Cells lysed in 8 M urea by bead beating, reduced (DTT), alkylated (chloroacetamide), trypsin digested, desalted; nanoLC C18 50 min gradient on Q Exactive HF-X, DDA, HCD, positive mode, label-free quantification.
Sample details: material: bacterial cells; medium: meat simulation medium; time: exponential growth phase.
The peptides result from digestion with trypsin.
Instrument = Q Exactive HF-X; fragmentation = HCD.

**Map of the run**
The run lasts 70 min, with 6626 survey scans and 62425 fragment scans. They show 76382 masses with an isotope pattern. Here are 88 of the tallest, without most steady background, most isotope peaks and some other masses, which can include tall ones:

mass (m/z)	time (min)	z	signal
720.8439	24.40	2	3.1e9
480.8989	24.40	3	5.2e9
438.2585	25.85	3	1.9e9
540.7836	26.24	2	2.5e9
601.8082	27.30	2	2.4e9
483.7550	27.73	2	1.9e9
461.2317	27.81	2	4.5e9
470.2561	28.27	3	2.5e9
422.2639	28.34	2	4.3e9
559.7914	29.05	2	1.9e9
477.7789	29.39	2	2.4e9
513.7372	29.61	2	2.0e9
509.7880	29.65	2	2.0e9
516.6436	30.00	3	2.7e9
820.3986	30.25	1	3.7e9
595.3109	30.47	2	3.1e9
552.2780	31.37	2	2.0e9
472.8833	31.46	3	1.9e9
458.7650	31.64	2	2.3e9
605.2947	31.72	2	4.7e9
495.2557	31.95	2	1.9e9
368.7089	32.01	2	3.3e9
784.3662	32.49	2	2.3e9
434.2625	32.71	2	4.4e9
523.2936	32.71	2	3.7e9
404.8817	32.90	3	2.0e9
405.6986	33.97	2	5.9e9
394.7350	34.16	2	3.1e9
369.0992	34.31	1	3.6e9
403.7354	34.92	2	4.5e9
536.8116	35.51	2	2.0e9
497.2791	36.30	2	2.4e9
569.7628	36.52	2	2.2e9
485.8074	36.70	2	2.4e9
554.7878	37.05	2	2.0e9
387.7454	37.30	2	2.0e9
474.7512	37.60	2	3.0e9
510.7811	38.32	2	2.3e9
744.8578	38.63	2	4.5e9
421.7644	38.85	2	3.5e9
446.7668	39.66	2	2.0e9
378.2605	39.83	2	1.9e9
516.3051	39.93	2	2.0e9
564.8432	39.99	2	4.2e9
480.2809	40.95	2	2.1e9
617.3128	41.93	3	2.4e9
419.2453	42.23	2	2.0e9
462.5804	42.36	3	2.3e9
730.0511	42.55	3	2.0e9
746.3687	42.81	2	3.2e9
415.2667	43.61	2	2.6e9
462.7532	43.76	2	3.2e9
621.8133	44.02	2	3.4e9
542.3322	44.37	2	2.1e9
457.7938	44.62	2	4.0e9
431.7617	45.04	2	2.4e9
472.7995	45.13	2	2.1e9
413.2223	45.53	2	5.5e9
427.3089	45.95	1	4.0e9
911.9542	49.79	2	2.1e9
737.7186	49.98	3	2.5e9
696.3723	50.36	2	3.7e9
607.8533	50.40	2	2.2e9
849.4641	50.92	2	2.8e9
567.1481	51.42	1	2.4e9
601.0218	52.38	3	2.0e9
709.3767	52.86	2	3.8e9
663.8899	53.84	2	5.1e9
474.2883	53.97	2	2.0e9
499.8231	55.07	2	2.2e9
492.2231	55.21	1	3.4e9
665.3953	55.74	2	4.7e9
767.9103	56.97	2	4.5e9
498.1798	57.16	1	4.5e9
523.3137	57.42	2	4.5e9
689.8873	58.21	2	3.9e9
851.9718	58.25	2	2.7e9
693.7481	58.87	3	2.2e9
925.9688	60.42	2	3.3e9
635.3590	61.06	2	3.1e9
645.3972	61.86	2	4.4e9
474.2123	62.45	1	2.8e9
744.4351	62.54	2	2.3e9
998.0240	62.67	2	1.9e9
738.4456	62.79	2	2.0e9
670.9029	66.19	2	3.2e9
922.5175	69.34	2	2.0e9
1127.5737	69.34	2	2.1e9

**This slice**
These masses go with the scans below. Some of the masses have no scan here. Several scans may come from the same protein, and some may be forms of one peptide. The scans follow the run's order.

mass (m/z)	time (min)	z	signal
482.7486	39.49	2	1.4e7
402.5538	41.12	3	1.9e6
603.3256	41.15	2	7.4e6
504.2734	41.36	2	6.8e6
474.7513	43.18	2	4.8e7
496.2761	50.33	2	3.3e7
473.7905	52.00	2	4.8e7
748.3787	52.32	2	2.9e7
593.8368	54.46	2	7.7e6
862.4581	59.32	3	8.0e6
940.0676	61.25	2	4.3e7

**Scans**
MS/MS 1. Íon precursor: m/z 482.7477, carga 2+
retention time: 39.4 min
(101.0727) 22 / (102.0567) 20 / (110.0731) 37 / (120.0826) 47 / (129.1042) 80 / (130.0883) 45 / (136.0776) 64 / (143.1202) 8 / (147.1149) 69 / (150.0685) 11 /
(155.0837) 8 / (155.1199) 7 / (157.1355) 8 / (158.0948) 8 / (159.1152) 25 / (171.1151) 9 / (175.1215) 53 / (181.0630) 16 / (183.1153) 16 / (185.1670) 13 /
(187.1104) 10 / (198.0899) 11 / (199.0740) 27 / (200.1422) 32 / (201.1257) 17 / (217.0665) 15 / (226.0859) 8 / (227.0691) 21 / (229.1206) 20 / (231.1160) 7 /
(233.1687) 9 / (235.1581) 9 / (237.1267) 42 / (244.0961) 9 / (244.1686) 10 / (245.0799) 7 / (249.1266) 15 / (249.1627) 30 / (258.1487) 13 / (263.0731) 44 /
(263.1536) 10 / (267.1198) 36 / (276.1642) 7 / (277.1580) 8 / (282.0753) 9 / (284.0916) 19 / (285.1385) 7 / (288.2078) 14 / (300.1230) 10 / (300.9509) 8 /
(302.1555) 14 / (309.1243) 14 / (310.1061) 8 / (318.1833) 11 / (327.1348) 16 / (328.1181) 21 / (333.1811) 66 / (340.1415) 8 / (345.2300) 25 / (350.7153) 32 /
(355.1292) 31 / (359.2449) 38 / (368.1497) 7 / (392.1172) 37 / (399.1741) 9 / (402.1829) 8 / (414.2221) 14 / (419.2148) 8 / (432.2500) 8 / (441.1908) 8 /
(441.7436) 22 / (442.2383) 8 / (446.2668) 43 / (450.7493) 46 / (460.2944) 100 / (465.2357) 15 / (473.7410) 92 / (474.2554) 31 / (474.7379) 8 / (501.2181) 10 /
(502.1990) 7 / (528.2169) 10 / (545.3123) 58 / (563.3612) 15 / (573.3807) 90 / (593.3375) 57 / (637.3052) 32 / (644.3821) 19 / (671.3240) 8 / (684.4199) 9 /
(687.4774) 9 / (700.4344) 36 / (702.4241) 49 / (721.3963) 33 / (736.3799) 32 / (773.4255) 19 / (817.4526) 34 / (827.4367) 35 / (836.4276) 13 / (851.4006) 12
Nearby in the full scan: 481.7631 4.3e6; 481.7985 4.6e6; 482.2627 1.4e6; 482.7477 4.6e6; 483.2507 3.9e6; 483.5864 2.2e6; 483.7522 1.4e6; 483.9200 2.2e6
Match: M[+15.9949]DELTALR
Match confidence: firm, 99%
From: UDP-N-acetylenolpyruvoylglucosamine reductase (murB, A0AAW9K6B5)
Identified fragments:
- immonium E, 102.0567
- y1-NH3, 158.0948
- y1, 175.1215
- b2-CH4SO, 199.0740
- b2, 263.0731
- y2, 288.2078
- b3-CH4SO, 328.1181
- y3, 359.2449
- b3, 392.1172
- precursor-CH4SO++, 450.7493
- y4, 460.2944
- precursor-H2O++, 473.7410
- y5, 573.3807
- y6-H2O, 684.4199
- y6, 702.4241
- y7, 817.4526

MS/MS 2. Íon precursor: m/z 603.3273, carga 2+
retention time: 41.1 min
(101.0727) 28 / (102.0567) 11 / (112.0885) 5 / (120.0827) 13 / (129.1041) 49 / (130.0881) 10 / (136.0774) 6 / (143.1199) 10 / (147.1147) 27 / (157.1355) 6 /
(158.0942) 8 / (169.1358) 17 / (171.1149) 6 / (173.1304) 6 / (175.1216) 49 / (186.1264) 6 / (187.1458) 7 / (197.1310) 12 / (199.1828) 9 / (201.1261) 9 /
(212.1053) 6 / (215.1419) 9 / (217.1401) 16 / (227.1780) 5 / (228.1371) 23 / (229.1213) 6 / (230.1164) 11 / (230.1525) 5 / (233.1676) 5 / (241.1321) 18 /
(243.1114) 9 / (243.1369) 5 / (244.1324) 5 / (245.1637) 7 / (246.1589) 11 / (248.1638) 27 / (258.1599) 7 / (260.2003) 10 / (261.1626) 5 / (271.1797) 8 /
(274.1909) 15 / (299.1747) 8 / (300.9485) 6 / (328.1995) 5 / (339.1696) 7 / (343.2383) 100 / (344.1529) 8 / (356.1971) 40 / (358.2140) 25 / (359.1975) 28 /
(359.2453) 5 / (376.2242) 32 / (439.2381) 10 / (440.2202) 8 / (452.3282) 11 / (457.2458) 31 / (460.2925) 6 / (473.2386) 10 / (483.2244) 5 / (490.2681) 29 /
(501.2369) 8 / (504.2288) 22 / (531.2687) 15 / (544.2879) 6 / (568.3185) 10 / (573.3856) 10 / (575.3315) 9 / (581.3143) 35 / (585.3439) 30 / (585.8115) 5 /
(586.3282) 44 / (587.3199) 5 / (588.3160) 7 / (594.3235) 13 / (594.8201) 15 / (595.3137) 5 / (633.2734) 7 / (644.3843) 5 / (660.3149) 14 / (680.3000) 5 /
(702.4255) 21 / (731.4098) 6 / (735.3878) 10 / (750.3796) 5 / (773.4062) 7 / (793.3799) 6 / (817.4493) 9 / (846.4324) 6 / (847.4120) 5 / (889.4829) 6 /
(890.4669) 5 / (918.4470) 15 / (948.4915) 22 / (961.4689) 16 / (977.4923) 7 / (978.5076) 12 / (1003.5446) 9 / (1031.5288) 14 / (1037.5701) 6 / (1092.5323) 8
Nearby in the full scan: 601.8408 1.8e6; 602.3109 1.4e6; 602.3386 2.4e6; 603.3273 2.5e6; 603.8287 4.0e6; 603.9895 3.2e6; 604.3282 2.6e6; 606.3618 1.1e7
Relative to scan 1, the neutral mass is about 241.16 Da heavier. Recurring here: that scan's y1, y3, y4, y5, y6 and y7. Moved by the same mass: scan 1's b2 to 504.2288 (b4 here), b3 to 633.2734 (b5 here).
Match: TRMDELTALR
Match confidence: firm, 99%
From: UDP-N-acetylenolpyruvoylglucosamine reductase (murB, A0AAW9K6B5)
Identified fragments:
- immonium E, 102.0567
- immonium R-NH3, 112.0885
- y1-NH3, 158.0942
- y1, 175.1216
- b2-NH3, 241.1321
- b2, 258.1599
- y2-NH3, 271.1797
- y3, 359.2453
- y4, 460.2925
- b4, 504.2288
- y9-NH3++, 544.2879
- y5, 573.3856
- precursor-H2O++, 594.3235
- precursor-NH3++, 594.8201
- b5, 633.2734
- y6, 702.4255
- y7, 817.4493
- b7, 847.4120
- b8, 918.4470
- y8, 948.4915
- b9, 1031.5288
Probably co-isolated: KPIIPTEEELEQNNR (3+), giving b4 452.3282, y4 531.2687, y5 660.3149, b9 1037.5701

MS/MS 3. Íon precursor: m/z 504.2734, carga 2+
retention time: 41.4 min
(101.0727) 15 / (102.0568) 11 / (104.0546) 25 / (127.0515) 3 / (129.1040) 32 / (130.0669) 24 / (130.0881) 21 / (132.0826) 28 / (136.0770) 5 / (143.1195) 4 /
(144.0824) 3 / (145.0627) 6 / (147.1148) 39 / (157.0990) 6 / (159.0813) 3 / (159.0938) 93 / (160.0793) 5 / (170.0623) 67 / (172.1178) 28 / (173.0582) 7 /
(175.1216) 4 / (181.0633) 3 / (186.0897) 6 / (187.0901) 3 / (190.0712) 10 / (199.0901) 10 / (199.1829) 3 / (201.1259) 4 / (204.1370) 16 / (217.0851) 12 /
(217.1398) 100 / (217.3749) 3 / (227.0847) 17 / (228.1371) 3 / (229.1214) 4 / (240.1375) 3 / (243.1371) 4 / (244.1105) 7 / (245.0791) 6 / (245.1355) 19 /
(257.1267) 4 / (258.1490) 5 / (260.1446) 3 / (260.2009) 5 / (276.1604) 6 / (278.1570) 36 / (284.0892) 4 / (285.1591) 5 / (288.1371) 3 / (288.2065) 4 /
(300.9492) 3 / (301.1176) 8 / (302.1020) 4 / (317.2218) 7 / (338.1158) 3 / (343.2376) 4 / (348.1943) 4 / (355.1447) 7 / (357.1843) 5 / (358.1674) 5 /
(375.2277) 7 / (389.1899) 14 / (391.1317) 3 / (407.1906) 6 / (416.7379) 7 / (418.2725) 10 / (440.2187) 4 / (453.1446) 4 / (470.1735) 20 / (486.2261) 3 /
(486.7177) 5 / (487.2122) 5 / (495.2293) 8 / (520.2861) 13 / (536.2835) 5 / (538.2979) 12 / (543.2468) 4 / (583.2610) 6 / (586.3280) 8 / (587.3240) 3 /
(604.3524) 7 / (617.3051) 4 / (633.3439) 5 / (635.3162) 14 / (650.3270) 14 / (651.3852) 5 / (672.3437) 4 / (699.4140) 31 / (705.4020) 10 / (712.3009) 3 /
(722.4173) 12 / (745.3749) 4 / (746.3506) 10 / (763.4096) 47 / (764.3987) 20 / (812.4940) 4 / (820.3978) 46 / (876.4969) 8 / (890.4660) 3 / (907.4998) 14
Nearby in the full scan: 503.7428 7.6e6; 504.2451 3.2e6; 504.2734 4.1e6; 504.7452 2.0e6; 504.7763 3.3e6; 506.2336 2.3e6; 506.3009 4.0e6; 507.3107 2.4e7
Match: MILNEM[+15.9949]IK
Match confidence: firm, 99%
From: UDP-N-acetylenolpyruvoylglucosamine reductase (murB, A0AAW9K6B5)
Identified fragments:
- immonium E, 102.0568
- immonium M, 104.0546
- y1-H2O, 129.1040
- y1-NH3, 130.0881
- y1, 147.1148
- a2, 217.1398
- b2, 245.1355
- y2, 260.2009
- y3-CH4SO, 343.2376
- int LNE, 357.1843
- int NEM[+15.9949], 391.1317
- y4, 536.2835
- y5-CH4SO, 586.3280
- y5, 650.3270
- y6-CH4SO, 699.4140
- y6, 763.4096
- y7-CH4SO, 812.4940
- y7, 876.4969

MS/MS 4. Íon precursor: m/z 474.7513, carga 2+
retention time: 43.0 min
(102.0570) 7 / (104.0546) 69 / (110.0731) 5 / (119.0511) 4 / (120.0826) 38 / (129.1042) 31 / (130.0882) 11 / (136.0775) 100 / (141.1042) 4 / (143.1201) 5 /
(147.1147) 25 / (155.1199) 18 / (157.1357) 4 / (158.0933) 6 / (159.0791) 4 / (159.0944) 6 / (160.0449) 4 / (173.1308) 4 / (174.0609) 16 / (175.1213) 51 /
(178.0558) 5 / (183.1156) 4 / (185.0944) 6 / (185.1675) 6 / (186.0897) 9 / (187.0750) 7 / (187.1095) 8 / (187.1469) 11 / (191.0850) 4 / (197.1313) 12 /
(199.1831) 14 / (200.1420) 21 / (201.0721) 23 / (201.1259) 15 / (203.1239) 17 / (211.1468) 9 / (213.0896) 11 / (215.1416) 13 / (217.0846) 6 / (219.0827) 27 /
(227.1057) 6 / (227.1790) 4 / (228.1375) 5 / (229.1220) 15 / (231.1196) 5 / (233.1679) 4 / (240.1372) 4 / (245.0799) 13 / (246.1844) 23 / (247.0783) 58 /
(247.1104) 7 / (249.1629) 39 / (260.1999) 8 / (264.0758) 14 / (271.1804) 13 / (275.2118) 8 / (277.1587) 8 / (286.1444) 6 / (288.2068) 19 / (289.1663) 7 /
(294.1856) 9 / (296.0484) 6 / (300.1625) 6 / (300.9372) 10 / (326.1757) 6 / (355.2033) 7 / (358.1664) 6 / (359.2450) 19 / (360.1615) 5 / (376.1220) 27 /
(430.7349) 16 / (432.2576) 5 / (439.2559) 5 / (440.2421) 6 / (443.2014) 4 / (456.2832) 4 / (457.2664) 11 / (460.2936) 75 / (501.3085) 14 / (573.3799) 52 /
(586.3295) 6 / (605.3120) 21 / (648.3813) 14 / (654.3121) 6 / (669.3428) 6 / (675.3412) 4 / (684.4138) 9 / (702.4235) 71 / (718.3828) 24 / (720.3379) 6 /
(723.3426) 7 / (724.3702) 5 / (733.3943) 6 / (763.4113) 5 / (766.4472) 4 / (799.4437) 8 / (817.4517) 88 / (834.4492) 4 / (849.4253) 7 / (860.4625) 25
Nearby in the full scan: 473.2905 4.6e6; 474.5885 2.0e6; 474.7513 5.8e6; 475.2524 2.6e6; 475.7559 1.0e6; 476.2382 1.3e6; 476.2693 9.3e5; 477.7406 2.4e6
Compared with scan 1, the neutral mass is about 15.99 Da lighter. The peaks in common include scan 1's y1, y2, y3, y4, y5, y6 and y7. Shifted by that mass: that scan's b2 to 247.0783, b3 to 376.1220.
Match: MDELTALR
Match confidence: firm, 99%
From: UDP-N-acetylenolpyruvoylglucosamine reductase (murB, A0AAW9K6B5)
Identified fragments:
- immonium E, 102.0570
- immonium M, 104.0546
- y1-NH3, 158.0933
- y1, 175.1213
- a2, 219.0827
- b2, 247.0783
- y2-NH3, 271.1804
- y2, 288.2068
- int DEL, 358.1664
- y3, 359.2450
- b3, 376.1220
- y4, 460.2936
- y5, 573.3799
- y6-H2O, 684.4138
- y6, 702.4235
- y7-H2O, 799.4437
- y7, 817.4517

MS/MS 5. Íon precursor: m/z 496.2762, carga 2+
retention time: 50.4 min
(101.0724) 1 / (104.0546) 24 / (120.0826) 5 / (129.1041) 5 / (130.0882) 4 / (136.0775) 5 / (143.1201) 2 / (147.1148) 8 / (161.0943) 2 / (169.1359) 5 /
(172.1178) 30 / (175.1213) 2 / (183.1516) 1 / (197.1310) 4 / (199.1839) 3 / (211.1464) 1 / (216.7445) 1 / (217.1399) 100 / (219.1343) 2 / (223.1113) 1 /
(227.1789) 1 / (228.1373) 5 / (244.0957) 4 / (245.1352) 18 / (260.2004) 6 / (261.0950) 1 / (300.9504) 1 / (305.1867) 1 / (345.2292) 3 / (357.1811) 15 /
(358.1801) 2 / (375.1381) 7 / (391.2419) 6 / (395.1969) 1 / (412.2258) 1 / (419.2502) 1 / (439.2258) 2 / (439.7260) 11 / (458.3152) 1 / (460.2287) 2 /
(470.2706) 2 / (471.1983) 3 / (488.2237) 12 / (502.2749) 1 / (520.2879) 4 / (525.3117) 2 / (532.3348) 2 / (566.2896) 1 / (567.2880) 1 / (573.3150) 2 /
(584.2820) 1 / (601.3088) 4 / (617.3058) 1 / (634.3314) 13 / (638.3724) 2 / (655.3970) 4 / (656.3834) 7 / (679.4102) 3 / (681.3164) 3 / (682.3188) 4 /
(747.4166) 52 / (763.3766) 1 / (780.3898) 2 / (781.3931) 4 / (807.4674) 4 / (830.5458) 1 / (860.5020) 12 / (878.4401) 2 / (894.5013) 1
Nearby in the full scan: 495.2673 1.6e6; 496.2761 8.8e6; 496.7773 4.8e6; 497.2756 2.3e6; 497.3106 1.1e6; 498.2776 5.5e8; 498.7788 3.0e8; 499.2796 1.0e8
Compared with scan 3, the neutral mass is about 15.99 Da lighter. The peaks in common include that scan's b2, y1 and y2. Shifted by that mass: scan 3's y4 to 520.2879, y5 to 634.3314, y6 to 747.4166, y7 to 860.5020.
Match: MILNEMIK
Match confidence: firm, 99%
From: UDP-N-acetylenolpyruvoylglucosamine reductase (murB, A0AAW9K6B5)
Identified fragments:
- immonium M, 104.0546
- y1-H2O, 129.1041
- y1-NH3, 130.0882
- y1, 147.1148
- int IL-CO, 199.1839
- a2, 217.1399
- int IL, 227.1789
- int LN, 228.1373
- int NE, 244.0957
- b2, 245.1352
- y2, 260.2004
- int EM, 261.0950
- int LNE, 357.1811
- int NEM, 375.1381
- y3, 391.2419
- int ILNE, 470.2706
- int LNEM, 488.2237
- y4-H2O, 502.2749
- y4, 520.2879
- a5, 573.3150
- b5-NH3, 584.2820
- b5, 601.3088
- y5-NH3, 617.3058
- y5, 634.3314
- y6, 747.4166
- y7, 860.5020

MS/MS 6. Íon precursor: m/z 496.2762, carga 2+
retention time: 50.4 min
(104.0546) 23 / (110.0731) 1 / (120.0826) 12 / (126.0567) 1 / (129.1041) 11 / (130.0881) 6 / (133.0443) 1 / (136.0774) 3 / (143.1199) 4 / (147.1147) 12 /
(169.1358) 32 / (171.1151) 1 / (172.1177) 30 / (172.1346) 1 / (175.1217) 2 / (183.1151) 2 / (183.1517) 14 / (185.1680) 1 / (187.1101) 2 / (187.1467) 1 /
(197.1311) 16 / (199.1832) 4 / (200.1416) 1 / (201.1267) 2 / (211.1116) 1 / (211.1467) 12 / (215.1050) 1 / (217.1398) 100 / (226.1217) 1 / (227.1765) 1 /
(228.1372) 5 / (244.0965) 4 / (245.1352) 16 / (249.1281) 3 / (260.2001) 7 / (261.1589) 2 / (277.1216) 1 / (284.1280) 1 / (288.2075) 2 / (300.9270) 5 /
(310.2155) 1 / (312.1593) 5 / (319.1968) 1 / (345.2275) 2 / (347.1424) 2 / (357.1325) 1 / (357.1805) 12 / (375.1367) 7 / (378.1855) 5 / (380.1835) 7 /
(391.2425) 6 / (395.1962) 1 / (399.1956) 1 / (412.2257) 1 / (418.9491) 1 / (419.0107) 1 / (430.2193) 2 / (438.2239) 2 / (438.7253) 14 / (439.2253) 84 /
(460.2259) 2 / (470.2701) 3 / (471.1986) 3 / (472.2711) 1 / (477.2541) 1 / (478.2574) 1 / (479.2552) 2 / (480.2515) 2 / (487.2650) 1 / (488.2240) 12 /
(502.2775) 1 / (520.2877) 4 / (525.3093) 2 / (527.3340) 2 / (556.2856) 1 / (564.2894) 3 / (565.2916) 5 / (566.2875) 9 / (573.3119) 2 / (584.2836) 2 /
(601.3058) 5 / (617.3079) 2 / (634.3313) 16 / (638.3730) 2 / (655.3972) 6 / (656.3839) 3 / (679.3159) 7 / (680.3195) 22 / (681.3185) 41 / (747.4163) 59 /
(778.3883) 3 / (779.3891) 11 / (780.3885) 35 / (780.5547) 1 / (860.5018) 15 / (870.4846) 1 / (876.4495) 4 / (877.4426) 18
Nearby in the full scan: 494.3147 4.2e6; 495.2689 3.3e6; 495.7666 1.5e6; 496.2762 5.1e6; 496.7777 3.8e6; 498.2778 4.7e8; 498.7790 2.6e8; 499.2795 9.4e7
Same precursor as scan 5 and at about the same time. The peaks in common include that scan's b5, y1, y2, y3, y4, y5, y6 and y7.
Match: MILNEMIK
Match confidence: firm, 99%
From: UDP-N-acetylenolpyruvoylglucosamine reductase (murB, A0AAW9K6B5)
Identified fragments:
- immonium M, 104.0546
- y1-H2O, 129.1041
- y1-NH3, 130.0881
- y1, 147.1147
- a2, 217.1398
- b2, 245.1352
- y2, 260.2001
- int LNE, 357.1805
- int NEM, 375.1367
- y3, 391.2425
- int ILNE, 470.2701
- precursor-H2O++, 487.2650
- int LNEM, 488.2240
- y4-H2O, 502.2775
- y4, 520.2877
- a5, 573.3119
- b5-NH3, 584.2836
- b5, 601.3058
- y5-NH3, 617.3079
- y5, 634.3313
- y6, 747.4163
- y7, 860.5018

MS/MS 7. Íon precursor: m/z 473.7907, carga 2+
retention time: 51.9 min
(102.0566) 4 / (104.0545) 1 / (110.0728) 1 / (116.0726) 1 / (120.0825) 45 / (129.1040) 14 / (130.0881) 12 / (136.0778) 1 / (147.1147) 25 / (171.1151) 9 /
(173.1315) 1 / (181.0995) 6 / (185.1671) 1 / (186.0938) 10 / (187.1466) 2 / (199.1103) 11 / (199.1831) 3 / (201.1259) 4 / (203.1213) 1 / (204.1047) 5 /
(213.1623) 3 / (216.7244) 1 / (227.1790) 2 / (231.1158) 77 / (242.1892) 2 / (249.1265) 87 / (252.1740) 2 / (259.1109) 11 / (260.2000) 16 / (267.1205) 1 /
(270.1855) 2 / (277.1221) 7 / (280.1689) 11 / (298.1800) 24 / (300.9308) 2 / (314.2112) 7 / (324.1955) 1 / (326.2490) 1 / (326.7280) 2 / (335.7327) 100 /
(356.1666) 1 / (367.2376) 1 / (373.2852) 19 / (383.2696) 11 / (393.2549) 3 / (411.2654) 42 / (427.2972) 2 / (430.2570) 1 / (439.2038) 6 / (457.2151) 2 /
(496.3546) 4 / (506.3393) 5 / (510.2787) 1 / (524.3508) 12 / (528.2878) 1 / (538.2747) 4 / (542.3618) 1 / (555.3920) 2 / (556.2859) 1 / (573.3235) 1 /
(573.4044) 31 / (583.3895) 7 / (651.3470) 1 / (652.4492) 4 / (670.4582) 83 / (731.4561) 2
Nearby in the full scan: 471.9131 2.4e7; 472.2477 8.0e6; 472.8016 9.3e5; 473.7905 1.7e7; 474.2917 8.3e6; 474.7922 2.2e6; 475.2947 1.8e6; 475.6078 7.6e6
Match: EFPTVLIK
Match confidence: fair, 80%
From: UDP-N-acetylenolpyruvoylglucosamine reductase (murB, A0AAW9K6B5), if the peptide is right
Identified fragments:
- a1, 102.0566
- immonium F, 120.0825
- y1-H2O, 129.1040
- y1-NH3, 130.0881
- y1, 147.1147
- int PT-CO, 171.1151
- int TV-CO, 173.1315
- int PT-H2O, 181.0995
- int VL-CO, 185.1671
- int PT, 199.1103
- int LI-CO, 199.1831
- int TV, 201.1259
- int VL, 213.1623
- int LI, 227.1790
- y2-H2O, 242.1892
- a2, 249.1265
- b2-H2O, 259.1109
- y2, 260.2000
- b2, 277.1221
- int PTV-H2O, 280.1689
- int PTV, 298.1800
- int TVL, 314.2112
- int VLI, 326.2490
- y6-H2O++, 326.7280
- y6++, 335.7327
- b3-H2O, 356.1666
- y3, 373.2852
- int PTVL, 411.2654
- int TVLI, 427.2972
- b4-H2O, 457.2151
- int PTVLI, 524.3508
- y5-H2O, 555.3920
- b5-H2O, 556.2859
- y5, 573.4044
- y6-H2O, 652.4492
- y6, 670.4582

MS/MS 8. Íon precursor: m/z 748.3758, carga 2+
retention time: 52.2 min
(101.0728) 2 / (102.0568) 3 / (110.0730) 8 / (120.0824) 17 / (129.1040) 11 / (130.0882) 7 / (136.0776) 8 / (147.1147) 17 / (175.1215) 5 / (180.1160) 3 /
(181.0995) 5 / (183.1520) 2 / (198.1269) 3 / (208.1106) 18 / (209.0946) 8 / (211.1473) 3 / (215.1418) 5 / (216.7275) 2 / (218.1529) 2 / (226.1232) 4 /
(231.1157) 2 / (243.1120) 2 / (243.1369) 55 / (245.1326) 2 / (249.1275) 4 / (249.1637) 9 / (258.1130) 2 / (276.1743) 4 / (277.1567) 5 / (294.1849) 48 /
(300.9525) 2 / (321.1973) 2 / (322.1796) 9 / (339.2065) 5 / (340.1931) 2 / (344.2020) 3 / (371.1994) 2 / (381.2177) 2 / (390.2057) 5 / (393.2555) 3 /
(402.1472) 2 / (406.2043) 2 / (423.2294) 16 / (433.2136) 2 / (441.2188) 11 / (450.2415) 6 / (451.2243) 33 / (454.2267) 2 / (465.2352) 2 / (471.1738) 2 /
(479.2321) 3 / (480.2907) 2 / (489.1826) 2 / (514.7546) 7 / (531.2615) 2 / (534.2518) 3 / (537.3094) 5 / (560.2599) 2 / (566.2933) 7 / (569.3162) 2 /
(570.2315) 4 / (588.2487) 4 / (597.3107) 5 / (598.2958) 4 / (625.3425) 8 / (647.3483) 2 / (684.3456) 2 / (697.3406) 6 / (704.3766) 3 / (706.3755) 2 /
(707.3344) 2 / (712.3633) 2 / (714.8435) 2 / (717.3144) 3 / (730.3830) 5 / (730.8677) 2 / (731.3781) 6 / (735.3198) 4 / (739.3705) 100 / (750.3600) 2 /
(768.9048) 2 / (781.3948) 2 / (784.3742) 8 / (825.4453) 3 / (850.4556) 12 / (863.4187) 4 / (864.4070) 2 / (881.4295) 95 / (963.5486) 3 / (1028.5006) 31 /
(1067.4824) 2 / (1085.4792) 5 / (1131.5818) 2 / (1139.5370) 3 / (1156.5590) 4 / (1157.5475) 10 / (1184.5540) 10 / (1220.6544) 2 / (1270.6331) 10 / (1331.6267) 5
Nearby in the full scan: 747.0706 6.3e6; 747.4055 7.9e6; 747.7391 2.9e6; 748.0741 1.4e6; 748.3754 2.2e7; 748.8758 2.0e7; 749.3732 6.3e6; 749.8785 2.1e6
Match: QPLEFPSC[+57.0215]GSVFK
Match confidence: firm, 99%
From: UDP-N-acetylenolpyruvoylglucosamine reductase (murB, A0AAW9K6B5)
Identified fragments:
- a1, 101.0728
- immonium E, 102.0568
- immonium F, 120.0824
- y1-H2O, 129.1040
- y1-NH3, 130.0882
- y1, 147.1147
- int PL-CO, 183.1520
- a2, 198.1269
- b2-H2O, 208.1106
- b2-NH3, 209.0946
- int PL, 211.1473
- int LE-CO, 215.1418
- b2, 226.1232
- int LE, 243.1369
- int FP, 245.1326
- y2-H2O, 276.1743
- y2-NH3, 277.1567
- y2, 294.1849
- b3-H2O, 321.1973
- b3-NH3, 322.1796
- b3, 339.2065
- int PLE, 340.1931
- int LEF, 390.2057
- y3, 393.2555
- int PSC[+57.0215]G, 402.1472
- y8++, 441.2188
- b4-H2O, 450.2415
- b4-NH3, 451.2243
- y4, 480.2907
- int PSC[+57.0215]GS, 489.1826
- y9++, 514.7546
- y5, 537.3094
- int PSC[+57.0215]GSV, 588.2487
- b5-H2O, 597.3107
- b5-NH3, 598.2958
- y12++, 684.3456
- y6, 697.3406
- precursor-H2O++, 739.3705
- b7-H2O, 781.3948
- y7, 784.3742
- y8-H2O, 863.4187
- y8-NH3, 864.4070
- y8, 881.4295
- y9, 1028.5006
- b10-H2O, 1085.4792
- y10-H2O, 1139.5370
- y10, 1157.5475
- b11-H2O, 1184.5540
- y11, 1270.6331
- b12-H2O, 1331.6267

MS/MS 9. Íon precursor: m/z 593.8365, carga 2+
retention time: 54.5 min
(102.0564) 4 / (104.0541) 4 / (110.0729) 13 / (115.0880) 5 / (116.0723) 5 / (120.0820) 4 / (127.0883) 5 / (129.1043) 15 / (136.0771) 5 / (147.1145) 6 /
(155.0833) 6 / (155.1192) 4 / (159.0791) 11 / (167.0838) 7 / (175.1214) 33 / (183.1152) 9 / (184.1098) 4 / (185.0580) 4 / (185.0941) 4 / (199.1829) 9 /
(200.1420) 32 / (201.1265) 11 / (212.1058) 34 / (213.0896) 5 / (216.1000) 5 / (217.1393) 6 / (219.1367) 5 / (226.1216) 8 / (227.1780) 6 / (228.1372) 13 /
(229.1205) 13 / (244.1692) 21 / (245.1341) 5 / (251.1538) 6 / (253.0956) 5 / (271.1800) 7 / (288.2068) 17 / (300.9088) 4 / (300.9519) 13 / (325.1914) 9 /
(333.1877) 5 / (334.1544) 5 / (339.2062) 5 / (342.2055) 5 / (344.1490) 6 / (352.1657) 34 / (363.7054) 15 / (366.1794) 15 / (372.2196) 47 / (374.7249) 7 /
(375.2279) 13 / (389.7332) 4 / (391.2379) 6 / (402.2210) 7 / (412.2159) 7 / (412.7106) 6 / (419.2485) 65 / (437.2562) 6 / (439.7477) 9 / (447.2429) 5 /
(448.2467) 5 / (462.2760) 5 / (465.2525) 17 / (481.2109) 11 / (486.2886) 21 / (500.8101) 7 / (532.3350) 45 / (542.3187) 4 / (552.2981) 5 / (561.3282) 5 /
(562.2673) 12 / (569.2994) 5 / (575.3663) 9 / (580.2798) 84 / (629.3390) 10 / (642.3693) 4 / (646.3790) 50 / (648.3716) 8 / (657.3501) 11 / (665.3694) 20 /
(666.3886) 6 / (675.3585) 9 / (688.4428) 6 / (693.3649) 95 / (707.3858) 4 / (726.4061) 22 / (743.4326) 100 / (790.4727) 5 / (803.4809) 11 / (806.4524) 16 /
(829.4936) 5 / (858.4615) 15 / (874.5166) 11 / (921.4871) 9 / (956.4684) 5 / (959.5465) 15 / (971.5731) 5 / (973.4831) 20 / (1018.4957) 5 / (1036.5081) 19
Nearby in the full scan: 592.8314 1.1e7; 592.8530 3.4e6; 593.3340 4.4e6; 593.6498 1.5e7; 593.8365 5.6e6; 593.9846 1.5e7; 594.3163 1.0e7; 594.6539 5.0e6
Match: TGGPADILAFPK
Match confidence: good, 90%
From: UDP-N-acetylenolpyruvoylglucosamine reductase (murB, A0AAW9K6B5)
Identified fragments:
- immonium F, 120.0820
- y1-H2O, 129.1043
- y1, 147.1145
- b2, 159.0791
- b3, 216.1000
- y2, 244.1692
- b5-H2O, 366.1794
- y3, 391.2379
- y4, 462.2760
- b6-H2O, 481.2109
- y9++, 486.2886
- y5, 575.3663
- y6, 688.4428
- b8-H2O, 707.3858
- y7, 803.4809
- y8, 874.5166
- y9, 971.5731

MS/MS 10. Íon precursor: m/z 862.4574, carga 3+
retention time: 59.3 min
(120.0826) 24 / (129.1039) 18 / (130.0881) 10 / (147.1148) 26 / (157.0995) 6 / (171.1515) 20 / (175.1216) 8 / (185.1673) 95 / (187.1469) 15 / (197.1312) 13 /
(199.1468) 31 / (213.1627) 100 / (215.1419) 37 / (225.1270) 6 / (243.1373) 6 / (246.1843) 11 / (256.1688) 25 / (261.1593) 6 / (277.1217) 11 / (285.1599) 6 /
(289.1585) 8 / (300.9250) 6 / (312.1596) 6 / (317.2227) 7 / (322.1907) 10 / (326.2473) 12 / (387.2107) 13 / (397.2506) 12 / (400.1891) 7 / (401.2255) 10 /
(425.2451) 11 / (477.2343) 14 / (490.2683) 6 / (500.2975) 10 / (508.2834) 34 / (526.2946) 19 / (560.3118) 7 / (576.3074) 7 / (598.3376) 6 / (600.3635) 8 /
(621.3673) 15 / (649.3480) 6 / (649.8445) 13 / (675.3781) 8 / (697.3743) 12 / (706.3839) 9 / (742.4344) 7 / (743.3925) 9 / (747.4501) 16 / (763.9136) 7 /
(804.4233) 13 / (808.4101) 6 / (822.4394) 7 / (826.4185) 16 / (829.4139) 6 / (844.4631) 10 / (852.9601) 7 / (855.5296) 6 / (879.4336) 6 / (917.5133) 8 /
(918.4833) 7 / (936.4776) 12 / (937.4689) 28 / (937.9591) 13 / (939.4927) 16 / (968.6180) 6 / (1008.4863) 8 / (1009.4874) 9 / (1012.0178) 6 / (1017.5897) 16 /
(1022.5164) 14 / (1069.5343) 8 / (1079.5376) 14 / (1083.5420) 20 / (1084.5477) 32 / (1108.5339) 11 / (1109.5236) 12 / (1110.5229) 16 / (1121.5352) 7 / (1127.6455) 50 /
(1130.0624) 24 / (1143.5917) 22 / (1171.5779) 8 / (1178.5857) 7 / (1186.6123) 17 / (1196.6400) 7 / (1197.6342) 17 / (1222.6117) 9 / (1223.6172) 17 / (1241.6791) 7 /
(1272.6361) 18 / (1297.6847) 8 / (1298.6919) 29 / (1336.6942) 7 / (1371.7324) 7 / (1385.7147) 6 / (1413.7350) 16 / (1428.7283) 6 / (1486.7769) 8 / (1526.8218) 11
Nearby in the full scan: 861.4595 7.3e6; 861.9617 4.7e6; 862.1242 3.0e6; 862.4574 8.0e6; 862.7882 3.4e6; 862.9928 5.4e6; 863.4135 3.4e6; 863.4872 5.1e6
Match: no confident match

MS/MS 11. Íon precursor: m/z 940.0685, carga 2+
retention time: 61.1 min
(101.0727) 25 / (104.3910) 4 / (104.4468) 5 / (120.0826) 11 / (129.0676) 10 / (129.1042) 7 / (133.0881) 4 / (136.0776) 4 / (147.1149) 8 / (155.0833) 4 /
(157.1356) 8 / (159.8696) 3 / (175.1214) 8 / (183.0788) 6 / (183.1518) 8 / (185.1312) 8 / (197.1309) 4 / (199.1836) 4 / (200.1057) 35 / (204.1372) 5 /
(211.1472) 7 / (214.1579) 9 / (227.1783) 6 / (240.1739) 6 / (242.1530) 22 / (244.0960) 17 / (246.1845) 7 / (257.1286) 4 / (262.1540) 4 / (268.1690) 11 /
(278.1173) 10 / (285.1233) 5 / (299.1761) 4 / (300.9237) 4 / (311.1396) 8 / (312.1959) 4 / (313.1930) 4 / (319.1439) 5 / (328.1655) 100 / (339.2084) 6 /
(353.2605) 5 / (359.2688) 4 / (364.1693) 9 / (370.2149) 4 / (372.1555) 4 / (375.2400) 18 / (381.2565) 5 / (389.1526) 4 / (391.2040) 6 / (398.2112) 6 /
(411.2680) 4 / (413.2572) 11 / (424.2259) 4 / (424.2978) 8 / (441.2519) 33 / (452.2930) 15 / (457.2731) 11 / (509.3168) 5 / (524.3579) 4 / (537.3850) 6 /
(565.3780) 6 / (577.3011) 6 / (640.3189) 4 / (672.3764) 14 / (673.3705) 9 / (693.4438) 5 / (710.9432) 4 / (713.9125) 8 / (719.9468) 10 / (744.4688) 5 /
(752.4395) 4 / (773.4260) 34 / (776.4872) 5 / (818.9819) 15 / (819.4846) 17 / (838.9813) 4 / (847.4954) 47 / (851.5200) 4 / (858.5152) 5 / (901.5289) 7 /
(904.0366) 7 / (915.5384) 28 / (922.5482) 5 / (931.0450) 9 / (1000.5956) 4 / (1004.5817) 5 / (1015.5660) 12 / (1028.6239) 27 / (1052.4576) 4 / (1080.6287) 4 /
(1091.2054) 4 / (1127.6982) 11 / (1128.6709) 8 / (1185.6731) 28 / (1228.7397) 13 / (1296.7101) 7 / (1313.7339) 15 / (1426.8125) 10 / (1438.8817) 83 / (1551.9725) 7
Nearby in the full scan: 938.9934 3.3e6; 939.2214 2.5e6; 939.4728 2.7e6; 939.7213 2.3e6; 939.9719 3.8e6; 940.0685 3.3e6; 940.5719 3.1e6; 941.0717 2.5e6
Match: AQQLPLTVLGNASNLIVK
Match confidence: firm, 99%
From: UDP-N-acetylenolpyruvoylglucosamine reductase (murB, A0AAW9K6B5)
Identified fragments:
- immonium Q, 101.0727
- y1-H2O, 129.1042
- y1, 147.1149
- b2-NH3, 183.0788
- b2, 200.1057
- y2, 246.1845
- b3-NH3, 311.1396
- int PLT, 312.1959
- b3, 328.1655
- int QLP, 339.2084
- y3, 359.2688
- int QQL, 370.2149
- int PLTV, 411.2680
- a4, 413.2572
- b4-NH3, 424.2259
- b4, 441.2519
- int QLPL, 452.2930
- y14-H2O++, 710.9432
- y14++, 719.9468
- y7, 744.4688
- b7, 752.4395
- y15++, 776.4872
- y8, 858.5152
- y9, 915.5384
- b10-NH3, 1004.5817
- y10, 1028.6239
- y11, 1127.6982
- y12, 1228.7397
- y14, 1438.8817
- y15, 1551.9725

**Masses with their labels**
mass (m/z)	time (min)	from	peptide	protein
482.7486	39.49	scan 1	M[+15.9949]DELTALR	murB
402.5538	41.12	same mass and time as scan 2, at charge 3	TRMDELTALR	murB
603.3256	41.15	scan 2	TRMDELTALR	murB
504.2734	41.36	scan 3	MILNEM[+15.9949]IK	murB
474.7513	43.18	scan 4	MDELTALR	murB
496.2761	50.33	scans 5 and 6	MILNEMIK	murB
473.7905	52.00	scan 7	EFPTVLIK (uncertain)	murB, if the peptide is right
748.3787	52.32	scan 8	QPLEFPSC[+57.0215]GSVFK	murB
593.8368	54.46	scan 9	TGGPADILAFPK	murB
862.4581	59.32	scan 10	not assigned	-
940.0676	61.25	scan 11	AQQLPLTVLGNASNLIVK	murB

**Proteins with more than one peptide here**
- Scans 1, 2, 3, 4, 5, 6, 8, 9 and 11: 6 peptides of UDP-N-acetylenolpyruvoylglucosamine reductase (murB, A0AAW9K6B5). These scans cover residues 1-8, 29-40, 54-71, 200-209 and 213-225 of its 300 residues. Scan 7 may belong here too.